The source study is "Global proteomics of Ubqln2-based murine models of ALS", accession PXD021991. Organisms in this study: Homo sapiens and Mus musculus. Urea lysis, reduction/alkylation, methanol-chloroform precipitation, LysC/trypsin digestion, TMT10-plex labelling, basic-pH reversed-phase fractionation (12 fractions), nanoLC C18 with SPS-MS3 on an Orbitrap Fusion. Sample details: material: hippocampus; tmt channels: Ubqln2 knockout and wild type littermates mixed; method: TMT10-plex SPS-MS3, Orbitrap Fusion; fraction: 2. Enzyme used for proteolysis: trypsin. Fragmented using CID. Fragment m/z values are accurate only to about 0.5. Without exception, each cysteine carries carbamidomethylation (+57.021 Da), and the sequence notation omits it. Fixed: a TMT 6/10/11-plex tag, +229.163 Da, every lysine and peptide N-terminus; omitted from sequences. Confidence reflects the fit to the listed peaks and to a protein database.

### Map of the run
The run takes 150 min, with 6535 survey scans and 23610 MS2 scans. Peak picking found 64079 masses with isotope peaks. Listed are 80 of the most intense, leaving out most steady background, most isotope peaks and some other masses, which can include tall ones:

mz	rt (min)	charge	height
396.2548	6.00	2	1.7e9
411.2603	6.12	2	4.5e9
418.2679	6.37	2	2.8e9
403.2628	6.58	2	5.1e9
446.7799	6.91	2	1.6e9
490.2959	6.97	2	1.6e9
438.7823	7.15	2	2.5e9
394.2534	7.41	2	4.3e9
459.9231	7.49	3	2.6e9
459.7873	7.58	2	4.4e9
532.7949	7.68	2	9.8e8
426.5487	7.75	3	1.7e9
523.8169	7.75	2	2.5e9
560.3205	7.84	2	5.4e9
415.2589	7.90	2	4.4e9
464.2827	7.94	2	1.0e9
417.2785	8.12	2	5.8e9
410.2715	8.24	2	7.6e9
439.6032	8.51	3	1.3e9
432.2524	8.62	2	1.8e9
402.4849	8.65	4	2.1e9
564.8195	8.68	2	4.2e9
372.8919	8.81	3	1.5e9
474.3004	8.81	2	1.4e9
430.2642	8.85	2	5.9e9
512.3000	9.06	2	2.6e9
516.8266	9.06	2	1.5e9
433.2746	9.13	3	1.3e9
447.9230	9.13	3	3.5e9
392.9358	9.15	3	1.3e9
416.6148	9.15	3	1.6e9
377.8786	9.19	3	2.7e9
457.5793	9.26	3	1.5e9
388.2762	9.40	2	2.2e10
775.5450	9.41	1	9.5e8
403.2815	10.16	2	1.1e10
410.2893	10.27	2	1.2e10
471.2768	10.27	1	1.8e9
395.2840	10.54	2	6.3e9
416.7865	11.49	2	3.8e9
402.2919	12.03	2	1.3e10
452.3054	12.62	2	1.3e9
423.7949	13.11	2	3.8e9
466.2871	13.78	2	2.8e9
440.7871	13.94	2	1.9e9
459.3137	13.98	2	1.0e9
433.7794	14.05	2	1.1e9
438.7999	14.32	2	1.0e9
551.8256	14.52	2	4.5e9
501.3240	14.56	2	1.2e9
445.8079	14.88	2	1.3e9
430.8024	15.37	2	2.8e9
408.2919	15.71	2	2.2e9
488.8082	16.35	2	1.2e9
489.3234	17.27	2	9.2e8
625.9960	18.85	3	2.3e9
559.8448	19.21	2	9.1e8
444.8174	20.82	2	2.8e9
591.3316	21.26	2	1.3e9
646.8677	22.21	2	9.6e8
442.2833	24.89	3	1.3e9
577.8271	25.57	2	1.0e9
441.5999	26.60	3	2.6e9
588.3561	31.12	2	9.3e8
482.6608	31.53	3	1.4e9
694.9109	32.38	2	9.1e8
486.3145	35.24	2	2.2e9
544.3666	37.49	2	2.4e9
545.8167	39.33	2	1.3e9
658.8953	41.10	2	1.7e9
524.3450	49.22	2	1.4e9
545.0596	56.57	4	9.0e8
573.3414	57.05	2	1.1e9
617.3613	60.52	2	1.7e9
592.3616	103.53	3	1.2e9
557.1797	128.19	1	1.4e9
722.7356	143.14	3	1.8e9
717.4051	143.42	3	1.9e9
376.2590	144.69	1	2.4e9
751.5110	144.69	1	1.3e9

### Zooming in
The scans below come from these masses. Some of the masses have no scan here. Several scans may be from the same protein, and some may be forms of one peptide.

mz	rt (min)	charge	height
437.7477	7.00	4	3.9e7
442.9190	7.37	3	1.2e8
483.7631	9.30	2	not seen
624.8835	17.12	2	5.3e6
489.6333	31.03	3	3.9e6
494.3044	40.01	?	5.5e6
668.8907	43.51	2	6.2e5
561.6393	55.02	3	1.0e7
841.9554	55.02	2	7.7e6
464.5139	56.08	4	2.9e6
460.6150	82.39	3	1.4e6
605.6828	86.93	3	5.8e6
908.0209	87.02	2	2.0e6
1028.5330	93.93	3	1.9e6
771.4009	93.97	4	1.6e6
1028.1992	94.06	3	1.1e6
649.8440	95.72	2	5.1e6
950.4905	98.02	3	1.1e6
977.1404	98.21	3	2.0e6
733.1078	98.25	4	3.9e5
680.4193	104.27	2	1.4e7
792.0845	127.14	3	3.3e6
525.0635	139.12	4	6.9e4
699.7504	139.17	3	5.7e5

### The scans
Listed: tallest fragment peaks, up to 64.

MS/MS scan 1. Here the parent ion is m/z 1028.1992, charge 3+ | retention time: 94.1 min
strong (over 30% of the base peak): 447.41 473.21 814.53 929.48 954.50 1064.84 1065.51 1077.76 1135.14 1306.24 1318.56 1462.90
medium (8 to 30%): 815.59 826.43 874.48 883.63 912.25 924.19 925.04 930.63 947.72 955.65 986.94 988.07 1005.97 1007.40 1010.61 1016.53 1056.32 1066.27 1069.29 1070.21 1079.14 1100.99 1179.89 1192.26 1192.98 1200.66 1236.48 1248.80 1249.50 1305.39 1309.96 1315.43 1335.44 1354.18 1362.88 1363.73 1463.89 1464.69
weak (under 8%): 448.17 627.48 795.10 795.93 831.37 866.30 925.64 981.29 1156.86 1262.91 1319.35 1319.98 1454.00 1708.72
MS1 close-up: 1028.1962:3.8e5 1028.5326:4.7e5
Sequence: QDILDDSGYVSAYKN(deam)AGTYDAK
Confidence: confident
Other possibilities: n/a
Source protein: Tubulin polymerization-promoting protein family member 3 (Tppp3, Q9CRB6)
Peak identities: 447.41 = y(2), 826.43 = y(5), 883.63 = y(6), 954.50 = y(7), 831.37 = y(11)^2, 874.48 = y(12)^2, 924.19 = y(13)^2, 1005.97 = y(14)^2, 1077.76 = y(16)^2, 1135.14 = y(17)^2, 1192.98 = y(18)^2, 1249.50 = y(19)^2, 473.21 = b(2), 814.53 = b(5), 929.48 = b(6), 1016.53 = b(7), 1236.48 = b(9), 1335.44 = b(10), 1007.40 = b(14)^2, 1064.84 = b(15)^2, 1100.99 = b(16)^2, 1179.89 = b(18)^2, 1318.56 = b(20)^2, 1056.32 = b(15)-H2O^2 or b(8)-NH3, 1354.18 = b(21)^2 or y(21)-H2O^2, 815.59 = b(5)+i, 930.63 = b(6)+i, 955.65 = y(7)+i

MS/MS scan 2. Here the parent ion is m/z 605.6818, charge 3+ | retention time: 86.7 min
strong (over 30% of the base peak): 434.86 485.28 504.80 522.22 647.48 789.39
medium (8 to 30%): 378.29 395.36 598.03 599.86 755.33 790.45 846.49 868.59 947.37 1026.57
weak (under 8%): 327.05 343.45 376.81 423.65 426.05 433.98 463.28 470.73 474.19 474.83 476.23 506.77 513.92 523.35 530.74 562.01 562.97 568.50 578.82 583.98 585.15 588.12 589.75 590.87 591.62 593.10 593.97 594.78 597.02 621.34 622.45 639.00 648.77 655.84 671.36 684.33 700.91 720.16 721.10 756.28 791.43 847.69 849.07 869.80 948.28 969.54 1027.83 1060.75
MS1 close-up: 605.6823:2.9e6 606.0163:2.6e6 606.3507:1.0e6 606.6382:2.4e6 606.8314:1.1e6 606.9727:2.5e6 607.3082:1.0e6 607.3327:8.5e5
Sequence: LQNVAITGPAVPYSR
Confidence: confident
Other possibilities: n/a
Source protein: E3 ubiquitin-protein ligase NEDD4 (Nedd4, P46935)
Peak identities: 522.22 = y(4), 621.34 = y(5), 789.39 = y(7), 395.36 = y(7)^2, 846.49 = y(8), 423.65 = y(8)^2, 947.37 = y(9), 474.19 = y(9)^2, 530.74 = y(10)^2, 684.33 = b(4), 755.33 = b(5), 378.29 = b(5)^2, 868.59 = b(6), 434.86 = b(6)^2, 969.54 = b(7), 485.28 = b(7)^2, 1026.57 = b(8), 513.92 = b(8)^2, 598.03 = b(10)^2, 647.48 = b(11)^2, 504.80 = b(8)-H2O^2, 599.86 = p-H2O^3, 523.35 = y(4)+i, 622.45 = y(5)+i, 756.28 = b(5)+i, 790.45 = y(7)+i, 948.28 = y(9)+i

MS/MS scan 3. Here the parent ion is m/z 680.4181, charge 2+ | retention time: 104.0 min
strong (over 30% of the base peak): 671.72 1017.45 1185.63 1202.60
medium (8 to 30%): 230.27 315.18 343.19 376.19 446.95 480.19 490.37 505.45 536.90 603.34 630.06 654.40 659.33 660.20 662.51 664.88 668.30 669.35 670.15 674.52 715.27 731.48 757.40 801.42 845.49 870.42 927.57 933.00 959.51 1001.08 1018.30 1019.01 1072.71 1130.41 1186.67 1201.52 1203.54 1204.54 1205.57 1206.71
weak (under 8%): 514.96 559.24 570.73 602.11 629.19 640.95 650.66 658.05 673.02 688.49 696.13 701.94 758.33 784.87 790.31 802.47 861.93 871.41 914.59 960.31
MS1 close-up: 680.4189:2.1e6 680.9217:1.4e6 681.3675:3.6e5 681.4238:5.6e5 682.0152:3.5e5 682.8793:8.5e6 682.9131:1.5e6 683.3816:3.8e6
Sequence: LFLQNNLIR
Confidence: confident
Other possibilities: n/a
Source protein: Reticulon-4 receptor-like 2 (Rtn4rl2, Q7M6Z0)
Peak identities: 629.19 = y(5), 757.40 = y(6), 870.42 = y(7), 1017.45 = y(8), 343.19 = b(1), 490.37 = b(2), 603.34 = b(3), 731.48 = b(4), 845.49 = b(5), 959.51 = b(6), 1072.71 = b(7), 1185.63 = b(8), 315.18 = a(1), 671.72 = p-H2O^2, 758.33 = y(6)+i, 871.41 = y(7)+i, 1018.30 = y(8)+i, 1186.67 = b(8)+i

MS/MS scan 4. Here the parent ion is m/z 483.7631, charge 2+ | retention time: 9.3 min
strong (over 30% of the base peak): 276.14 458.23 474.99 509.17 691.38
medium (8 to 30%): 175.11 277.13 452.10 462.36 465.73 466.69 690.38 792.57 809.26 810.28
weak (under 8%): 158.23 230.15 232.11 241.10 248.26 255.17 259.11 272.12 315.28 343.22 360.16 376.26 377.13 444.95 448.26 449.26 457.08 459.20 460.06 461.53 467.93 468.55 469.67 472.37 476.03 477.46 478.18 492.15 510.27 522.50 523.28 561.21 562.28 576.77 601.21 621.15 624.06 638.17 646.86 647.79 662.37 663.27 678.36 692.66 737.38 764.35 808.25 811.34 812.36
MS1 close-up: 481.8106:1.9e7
Sequence: unknown

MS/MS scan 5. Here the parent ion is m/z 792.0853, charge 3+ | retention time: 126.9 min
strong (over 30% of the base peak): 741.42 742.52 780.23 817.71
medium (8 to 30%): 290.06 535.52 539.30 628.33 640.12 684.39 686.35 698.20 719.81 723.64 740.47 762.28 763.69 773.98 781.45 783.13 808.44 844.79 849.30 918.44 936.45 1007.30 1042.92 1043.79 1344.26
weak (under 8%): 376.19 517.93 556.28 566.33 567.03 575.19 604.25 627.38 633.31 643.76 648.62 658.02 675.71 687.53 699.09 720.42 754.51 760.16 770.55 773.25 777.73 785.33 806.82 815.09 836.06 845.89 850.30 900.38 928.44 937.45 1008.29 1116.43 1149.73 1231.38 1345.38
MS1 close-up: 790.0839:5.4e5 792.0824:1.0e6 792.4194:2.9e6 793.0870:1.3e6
Sequence: ATLLLPPTLM(ox)AASSEDDIDR
Confidence: confident
Other possibilities: n/a
Source protein: Phosphatase and actin regulator 1 (Phactr1, Q2M3X8)
Peak identities: 290.06 = y(2), 633.31 = y(5), 762.28 = y(6), 849.30 = y(7), 936.45 = y(8), 1007.30 = y(9), 817.71 = y(15)^2, 628.33 = b(4), 741.42 = b(5), 1149.73 = b(9), 684.39 = b(11)^2, 719.81 = b(12)^2, 763.69 = b(13)^2, 806.82 = b(14)^2, 1042.92 = b(18)^2, 604.25 = y(11)-H2O^2, 808.44 = y(15)-H2O^2, 640.12 = b(10)-H2O^2, 754.51 = b(13)-H2O^2, 742.52 = b(5)+i, 850.30 = y(7)+i, 937.45 = y(8)+i, 1008.29 = y(9)+i

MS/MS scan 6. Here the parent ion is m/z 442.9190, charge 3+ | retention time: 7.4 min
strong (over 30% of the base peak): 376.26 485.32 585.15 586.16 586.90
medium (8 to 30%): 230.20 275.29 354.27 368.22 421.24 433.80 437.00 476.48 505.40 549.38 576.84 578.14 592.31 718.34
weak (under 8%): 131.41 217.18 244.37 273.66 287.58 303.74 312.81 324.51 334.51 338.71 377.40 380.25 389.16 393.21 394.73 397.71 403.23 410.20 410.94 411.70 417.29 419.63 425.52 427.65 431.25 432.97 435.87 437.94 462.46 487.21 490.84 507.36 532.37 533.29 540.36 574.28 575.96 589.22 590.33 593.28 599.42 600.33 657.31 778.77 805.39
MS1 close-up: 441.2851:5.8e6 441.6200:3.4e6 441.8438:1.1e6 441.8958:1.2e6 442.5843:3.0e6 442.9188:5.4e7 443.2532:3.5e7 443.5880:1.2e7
Sequence: YRGESEK
Confidence: confident
Other possibilities: n/a
Source protein: Katanin p60 ATPase-containing subunit A-like 1 (Katnal1, Q8K0T4) (or a close relative)
Peak identities: 376.26 = y(1), 505.40 = y(2), 592.31 = y(3), 393.21 = b(1), 549.38 = b(2), 275.29 = b(2)^2, 368.22 = b(4)^2, 476.48 = b(6)^2, 532.37 = b(2)-NH3, 718.34 = b(4)-NH3, 437.00 = p-H2O^3, 377.40 = y(1)+i, 593.28 = y(3)+i

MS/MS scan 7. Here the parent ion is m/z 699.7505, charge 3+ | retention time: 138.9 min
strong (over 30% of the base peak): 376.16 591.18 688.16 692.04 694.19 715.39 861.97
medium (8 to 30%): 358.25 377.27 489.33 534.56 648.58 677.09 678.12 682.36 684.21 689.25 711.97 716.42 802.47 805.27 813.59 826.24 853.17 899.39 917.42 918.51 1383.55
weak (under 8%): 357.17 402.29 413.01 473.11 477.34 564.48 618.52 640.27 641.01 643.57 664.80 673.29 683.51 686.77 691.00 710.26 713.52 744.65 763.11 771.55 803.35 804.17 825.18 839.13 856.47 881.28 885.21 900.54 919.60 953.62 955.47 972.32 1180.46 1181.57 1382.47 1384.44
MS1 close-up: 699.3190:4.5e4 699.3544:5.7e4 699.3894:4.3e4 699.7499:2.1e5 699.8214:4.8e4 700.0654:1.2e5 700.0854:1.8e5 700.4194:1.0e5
Sequence: LLQQLQNLDSPELK
Confidence: confident
Other possibilities: n/a
Source protein: Tuberin (Tsc2, Q61037)
Peak identities: 376.16 = y(1), 489.33 = y(2), 715.39 = y(4), 802.47 = y(5), 917.42 = y(6), 953.62 = b(6), 534.56 = b(7)^2, 591.18 = b(8)^2, 648.58 = b(9)^2, 692.04 = b(10)^2, 805.27 = b(12)^2, 861.97 = b(13)^2, 899.39 = y(6)-H2O, 358.25 = y(4)^2 or y(1)-H2O, 377.27 = y(1)+i, 716.42 = y(4)+i, 803.35 = y(5)+i, 900.54 = y(6)-H2O+i

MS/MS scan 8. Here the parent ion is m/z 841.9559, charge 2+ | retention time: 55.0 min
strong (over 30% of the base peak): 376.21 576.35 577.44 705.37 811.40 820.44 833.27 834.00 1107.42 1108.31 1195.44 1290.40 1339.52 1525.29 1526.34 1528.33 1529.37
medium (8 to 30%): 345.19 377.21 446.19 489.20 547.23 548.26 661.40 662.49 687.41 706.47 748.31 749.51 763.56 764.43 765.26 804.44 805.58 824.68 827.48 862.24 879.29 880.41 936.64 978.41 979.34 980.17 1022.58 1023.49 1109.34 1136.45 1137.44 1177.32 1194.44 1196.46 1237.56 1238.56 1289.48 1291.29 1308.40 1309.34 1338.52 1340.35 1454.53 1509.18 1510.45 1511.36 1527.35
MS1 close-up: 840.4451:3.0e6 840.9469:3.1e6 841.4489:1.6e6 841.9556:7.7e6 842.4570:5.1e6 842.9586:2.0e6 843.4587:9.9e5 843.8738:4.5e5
Sequence: DTTNSMVESIK
Confidence: confident
Other possibilities: n/a
Source protein: Oxysterol-binding protein-related protein 9 (Osbpl9, A2A8Z1)
Peak identities: 376.21 = y(1), 489.20 = y(2), 576.35 = y(3), 705.37 = y(4), 804.44 = y(5), 1022.58 = y(7), 1136.45 = y(8), 1237.56 = y(9), 1338.52 = y(10), 345.19 = b(1), 446.19 = b(2), 547.23 = b(3), 661.40 = b(4), 748.31 = b(5), 879.29 = b(6), 978.41 = b(7), 1107.42 = b(8), 1194.44 = b(9), 687.41 = y(4)-H2O, 862.24 = b(6)-NH3, 1289.48 = b(10)-H2O, 833.27 = p-H2O^2, 377.21 = y(1)+i, 749.51 = b(5)+i

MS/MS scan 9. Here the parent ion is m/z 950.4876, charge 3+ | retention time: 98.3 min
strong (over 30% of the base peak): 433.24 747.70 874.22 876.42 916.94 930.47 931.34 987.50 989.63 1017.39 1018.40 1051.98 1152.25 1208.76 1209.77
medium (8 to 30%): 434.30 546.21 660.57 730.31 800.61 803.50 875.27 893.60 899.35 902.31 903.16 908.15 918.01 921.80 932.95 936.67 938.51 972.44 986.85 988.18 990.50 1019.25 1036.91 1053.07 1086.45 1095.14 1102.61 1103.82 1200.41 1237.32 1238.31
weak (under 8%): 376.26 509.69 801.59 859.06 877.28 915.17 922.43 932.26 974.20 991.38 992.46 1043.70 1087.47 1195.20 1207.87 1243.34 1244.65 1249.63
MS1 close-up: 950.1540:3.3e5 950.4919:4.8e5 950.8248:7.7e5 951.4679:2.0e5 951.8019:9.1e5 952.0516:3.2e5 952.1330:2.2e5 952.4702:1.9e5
Sequence: SHYADVDPENQNFLLESNLGK selected as M+1
Confidence: doubtful
Other possibilities: SHYADVDPEN(deam)QNFLLESNLGK, doubtful; SHYADVDPENQN(deam)FLLESNLGK, doubtful; SHYADVDPENQ(deam)NFLLESNLGK, doubtful
Source protein: Sodium-coupled neutral amino acid symporter 2 (Slc38a2, Q8CFE6)
Peak identities under the best match: 376.26 = y(1), 433.24 = y(2), 546.21 = y(3), 660.57 = y(4), 747.70 = y(5), 876.42 = y(6), 989.63 = y(7), 1102.61 = y(8), 1249.63 = y(9), 916.94 = y(14)^2, 974.20 = y(15)^2, 902.31 = b(6), 1017.39 = b(7), 800.61 = b(12)^2, 874.22 = b(13)^2, 930.47 = b(14)^2, 986.85 = b(15)^2, 1051.98 = b(16)^2, 1095.14 = b(17)^2, 1152.25 = b(18)^2, 1208.76 = b(19)^2, 1237.32 = b(20)^2, 859.06 = y(13)-H2O^2, 803.50 = y(12)^2 or b(5), 877.28 = y(6)+i, 990.50 = y(7)+i, 1018.40 = b(7)+i

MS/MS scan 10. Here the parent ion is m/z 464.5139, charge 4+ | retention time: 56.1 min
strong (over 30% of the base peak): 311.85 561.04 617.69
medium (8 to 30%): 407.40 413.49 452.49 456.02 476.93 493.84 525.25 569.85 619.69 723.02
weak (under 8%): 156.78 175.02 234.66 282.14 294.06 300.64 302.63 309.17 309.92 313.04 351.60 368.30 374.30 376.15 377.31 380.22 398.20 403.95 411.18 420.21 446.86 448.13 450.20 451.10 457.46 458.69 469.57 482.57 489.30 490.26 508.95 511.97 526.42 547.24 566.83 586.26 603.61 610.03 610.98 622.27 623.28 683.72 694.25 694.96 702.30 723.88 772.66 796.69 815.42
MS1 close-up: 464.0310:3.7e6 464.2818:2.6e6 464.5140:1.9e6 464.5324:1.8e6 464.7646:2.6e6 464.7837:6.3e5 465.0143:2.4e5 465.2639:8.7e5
Sequence: LAQCLHPALPGGVHR
Confidence: confident
Other possibilities: n/a
Source protein: Protein DOP1A (Dop1a, Q8BL99)
Peak identities: 175.02 = y(1), 622.27 = y(6), 403.95 = y(8)^2, 452.49 = y(9)^2, 815.42 = b(5), 476.93 = b(6)^2, 617.69 = b(9)^2, 723.02 = b(12)^2, 772.66 = b(13)^2, 311.85 = y(6)^2 or y(2), 525.25 = y(5) or b(7)^2, 561.04 = b(8)^2 or b(14)^3, 623.28 = y(6)+i

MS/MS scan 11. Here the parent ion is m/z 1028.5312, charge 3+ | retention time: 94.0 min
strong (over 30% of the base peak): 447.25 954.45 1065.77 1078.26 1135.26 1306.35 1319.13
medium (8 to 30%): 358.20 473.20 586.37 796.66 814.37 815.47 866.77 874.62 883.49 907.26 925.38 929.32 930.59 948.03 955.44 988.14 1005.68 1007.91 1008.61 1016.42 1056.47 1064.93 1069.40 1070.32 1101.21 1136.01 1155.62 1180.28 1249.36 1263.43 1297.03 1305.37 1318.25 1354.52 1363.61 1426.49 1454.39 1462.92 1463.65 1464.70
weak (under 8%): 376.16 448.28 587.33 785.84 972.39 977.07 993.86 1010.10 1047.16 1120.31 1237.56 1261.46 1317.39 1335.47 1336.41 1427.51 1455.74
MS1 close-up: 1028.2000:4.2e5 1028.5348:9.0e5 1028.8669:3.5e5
Sequence: QDILDDSGYVSAYKN(deam)AGTYDAK selected as M+1
Confidence: fairly confident
Other possibilities: n/a
Source protein: Tubulin polymerization-promoting protein family member 3 (Tppp3, Q9CRB6)
Peak identities: 376.16 = y(1), 447.25 = y(2), 883.49 = y(6), 954.45 = y(7), 1069.40 = y(8), 874.62 = y(12)^2, 1005.68 = y(14)^2, 1135.26 = y(17)^2, 1249.36 = y(19)^2, 1363.61 = y(21)^2, 358.20 = b(1), 473.20 = b(2), 586.37 = b(3), 814.37 = b(5), 929.32 = b(6), 1016.42 = b(7), 1335.47 = b(10), 1007.91 = b(14)^2, 1064.93 = b(15)^2, 1319.13 = b(20)^2, 448.28 = y(2)+i, 955.44 = y(7)+i, 1336.41 = b(10)+i

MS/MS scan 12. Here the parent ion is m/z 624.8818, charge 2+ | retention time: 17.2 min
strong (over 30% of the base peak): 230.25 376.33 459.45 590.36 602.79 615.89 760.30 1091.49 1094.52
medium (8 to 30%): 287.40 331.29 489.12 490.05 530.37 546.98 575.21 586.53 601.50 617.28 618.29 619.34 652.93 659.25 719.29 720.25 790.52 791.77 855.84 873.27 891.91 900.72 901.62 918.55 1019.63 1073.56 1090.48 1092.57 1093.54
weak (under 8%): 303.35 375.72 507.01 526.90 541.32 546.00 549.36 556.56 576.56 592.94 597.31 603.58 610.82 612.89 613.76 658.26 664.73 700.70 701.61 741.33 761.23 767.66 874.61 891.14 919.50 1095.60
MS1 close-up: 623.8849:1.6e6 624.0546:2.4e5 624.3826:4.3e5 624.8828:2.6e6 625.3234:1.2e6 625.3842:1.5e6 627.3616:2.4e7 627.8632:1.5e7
Sequence: TQAETIK
Confidence: confident
Other possibilities: n/a
Source protein: RAB6-interacting golgin (Gorab, Q8BRM2)
Peak identities: 376.33 = y(1), 489.12 = y(2), 590.36 = y(3), 719.29 = y(4), 790.52 = y(5), 918.55 = y(6), 331.29 = b(1), 459.45 = b(2), 530.37 = b(3), 659.25 = b(4), 760.30 = b(5), 303.35 = a(1), 615.89 = p-H2O^2, 761.23 = b(5)+i, 919.50 = y(6)+i

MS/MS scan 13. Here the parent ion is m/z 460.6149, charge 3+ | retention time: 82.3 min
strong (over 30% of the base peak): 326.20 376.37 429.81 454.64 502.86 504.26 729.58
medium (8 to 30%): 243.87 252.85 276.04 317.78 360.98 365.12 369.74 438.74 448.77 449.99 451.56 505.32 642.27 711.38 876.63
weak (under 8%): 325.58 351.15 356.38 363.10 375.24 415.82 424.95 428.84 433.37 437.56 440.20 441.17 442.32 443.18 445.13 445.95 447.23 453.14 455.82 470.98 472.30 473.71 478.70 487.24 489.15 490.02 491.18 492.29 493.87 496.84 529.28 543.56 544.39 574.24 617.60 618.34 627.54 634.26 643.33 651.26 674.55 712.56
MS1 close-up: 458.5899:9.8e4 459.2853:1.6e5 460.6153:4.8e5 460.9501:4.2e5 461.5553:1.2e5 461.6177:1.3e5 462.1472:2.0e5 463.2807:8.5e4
Sequence: ELGLSFQK
Confidence: confident
Other possibilities: n/a
Source protein: Protein PALS1 (Pals1, Q9JLB2)
Peak identities: 376.37 = y(1), 504.26 = y(2), 252.85 = y(2)^2, 326.20 = y(3)^2, 369.74 = y(4)^2, 472.30 = b(2), 529.28 = b(3), 642.27 = b(4), 729.58 = b(5), 365.12 = b(5)^2, 876.63 = b(6), 438.74 = b(6)^2, 502.86 = b(7)^2, 360.98 = y(4)-H2O^2, 429.81 = b(6)-H2O^2, 505.32 = y(2)+i, 643.33 = b(4)+i

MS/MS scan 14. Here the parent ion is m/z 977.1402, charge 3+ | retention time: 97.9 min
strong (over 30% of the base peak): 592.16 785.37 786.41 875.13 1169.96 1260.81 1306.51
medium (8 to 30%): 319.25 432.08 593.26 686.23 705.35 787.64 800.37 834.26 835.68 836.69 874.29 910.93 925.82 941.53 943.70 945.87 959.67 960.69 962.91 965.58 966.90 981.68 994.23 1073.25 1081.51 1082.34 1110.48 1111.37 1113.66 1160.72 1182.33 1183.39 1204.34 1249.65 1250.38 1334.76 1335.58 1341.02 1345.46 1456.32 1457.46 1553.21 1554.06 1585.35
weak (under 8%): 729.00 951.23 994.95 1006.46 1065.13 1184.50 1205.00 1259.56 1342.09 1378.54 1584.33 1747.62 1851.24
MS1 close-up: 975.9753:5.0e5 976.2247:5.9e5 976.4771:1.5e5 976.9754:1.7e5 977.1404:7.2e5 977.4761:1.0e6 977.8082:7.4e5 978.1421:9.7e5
Sequence: QVTQVPVESCVQYTSCELCLGSR
Confidence: confident
Other possibilities: n/a
Source protein: Plexin-A1 (Plxna1, P70206)
Peak identities: 319.25 = y(3), 432.08 = y(4), 592.16 = y(5), 705.35 = y(6), 834.26 = y(7), 994.23 = y(8), 1081.51 = y(9), 1182.33 = y(10), 1345.46 = y(11), 1073.25 = y(18)^2, 686.23 = b(4), 785.37 = b(5), 981.68 = b(7), 1110.48 = b(8), 729.00 = b(11)^2, 1747.62 = b(13), 874.29 = b(13)^2, 1169.96 = b(18)^2, 1249.65 = b(19)^2, 1306.51 = b(20)^2, 1334.76 = b(21)^2, 1378.54 = b(22)^2, 1160.72 = b(18)-H2O^2, 593.26 = y(5)+i, 786.41 = b(5)+i, 1111.37 = b(8)+i

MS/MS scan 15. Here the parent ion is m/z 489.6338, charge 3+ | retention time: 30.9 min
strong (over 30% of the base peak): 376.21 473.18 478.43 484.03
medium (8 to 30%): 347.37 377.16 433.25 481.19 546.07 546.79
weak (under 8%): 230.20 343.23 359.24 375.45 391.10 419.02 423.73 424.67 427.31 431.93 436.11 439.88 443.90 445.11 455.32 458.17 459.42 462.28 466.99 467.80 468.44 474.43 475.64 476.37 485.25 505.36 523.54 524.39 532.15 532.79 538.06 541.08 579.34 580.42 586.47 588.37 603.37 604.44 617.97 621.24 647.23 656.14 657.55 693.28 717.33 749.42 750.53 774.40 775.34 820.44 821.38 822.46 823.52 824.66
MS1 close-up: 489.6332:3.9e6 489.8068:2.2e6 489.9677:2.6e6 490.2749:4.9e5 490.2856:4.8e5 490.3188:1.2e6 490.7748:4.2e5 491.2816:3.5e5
Sequence: LHVNGNNIK
Confidence: fairly confident
Other possibilities: n/a
Source protein: SLIT and NTRK-like protein 4 (Slitrk4, Q810B8)
Peak identities: 376.21 = y(1), 603.37 = y(3), 774.40 = y(5), 579.34 = b(3), 347.37 = b(4)^2, 546.79 = b(8)^2, 462.28 = b(2)-H2O, 481.19 = b(7)-NH3^2 or b(7)-H2O^2, 484.03 = p-H2O^3, 377.16 = y(1)+i, 580.42 = b(3)+i, 604.44 = y(3)+i, 775.34 = y(5)+i

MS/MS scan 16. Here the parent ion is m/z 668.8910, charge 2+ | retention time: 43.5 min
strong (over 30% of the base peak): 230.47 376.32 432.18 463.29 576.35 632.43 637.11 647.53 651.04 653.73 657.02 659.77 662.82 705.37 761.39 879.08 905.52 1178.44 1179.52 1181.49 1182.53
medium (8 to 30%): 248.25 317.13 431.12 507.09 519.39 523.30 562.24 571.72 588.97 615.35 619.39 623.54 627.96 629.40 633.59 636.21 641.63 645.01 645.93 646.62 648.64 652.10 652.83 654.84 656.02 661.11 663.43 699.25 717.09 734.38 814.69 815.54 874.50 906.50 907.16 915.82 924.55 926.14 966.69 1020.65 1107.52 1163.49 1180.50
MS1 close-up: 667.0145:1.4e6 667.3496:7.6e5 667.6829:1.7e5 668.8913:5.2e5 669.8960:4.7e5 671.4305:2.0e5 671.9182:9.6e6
Sequence: SDSLEISK
Confidence: confident
Other possibilities: n/a
Source protein: Alpha-1,3-mannosyl-glycoprotein 4-beta-N-acetylglucosaminyltransferase A (Mgat4a, Q812G0)
Peak identities: 376.32 = y(1), 463.29 = y(2), 576.35 = y(3), 705.37 = y(4), 905.52 = y(6), 1020.65 = y(7), 317.13 = b(1), 432.18 = b(2), 519.39 = b(3), 632.43 = b(4), 761.39 = b(5), 874.50 = b(6), 659.77 = p-H2O^2, 633.59 = b(4)+i, 906.50 = y(6)+i

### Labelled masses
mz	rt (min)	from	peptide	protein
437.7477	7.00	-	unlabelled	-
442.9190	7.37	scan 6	YRGESEK	Katnal1 (or a close relative)
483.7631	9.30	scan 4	unlabelled	-
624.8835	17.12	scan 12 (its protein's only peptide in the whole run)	TQAETIK	Gorab (rests on one peptide)
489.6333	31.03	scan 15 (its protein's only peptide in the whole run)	LHVNGNNIK	Slitrk4 (rests on one peptide)
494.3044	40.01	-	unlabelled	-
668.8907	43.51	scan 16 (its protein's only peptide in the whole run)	SDSLEISK	Mgat4a (rests on one peptide)
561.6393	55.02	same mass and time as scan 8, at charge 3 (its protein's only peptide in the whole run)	DTTNSMVESIK	Osbpl9 (rests on one peptide)
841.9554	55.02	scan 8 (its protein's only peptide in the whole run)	DTTNSMVESIK	Osbpl9 (rests on one peptide)
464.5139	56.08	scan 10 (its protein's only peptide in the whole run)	LAQCLHPALPGGVHR	Dop1a (rests on one peptide)
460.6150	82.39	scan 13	ELGLSFQK	Pals1
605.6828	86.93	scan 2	LQNVAITGPAVPYSR	Nedd4
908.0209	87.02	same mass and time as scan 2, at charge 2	LQNVAITGPAVPYSR	Nedd4
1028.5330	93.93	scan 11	QDILDDSGYVSAYKN(deam)AGTYDAK selected as M+1	Tppp3
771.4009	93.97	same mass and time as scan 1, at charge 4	QDILDDSGYVSAYKN(deam)AGTYDAK	Tppp3
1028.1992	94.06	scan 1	QDILDDSGYVSAYKN(deam)AGTYDAK	Tppp3
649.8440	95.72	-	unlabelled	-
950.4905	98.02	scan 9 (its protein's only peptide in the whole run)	SHYADVDPENQNFLLESNLGK selected as M+1 (modification uncertain)	Slc38a2 (rests on one peptide)
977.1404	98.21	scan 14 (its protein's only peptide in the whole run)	QVTQVPVESCVQYTSCELCLGSR	Plxna1 (rests on one peptide)
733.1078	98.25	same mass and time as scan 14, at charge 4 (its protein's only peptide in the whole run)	QVTQVPVESCVQYTSCELCLGSR	Plxna1 (rests on one peptide)
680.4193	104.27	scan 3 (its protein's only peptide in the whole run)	LFLQNNLIR	Rtn4rl2 (rests on one peptide)
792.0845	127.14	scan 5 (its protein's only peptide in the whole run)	ATLLLPPTLM(ox)AASSEDDIDR	Phactr1 (rests on one peptide)
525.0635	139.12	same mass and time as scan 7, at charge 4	LLQQLQNLDSPELK	Tsc2
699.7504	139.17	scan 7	LLQQLQNLDSPELK	Tsc2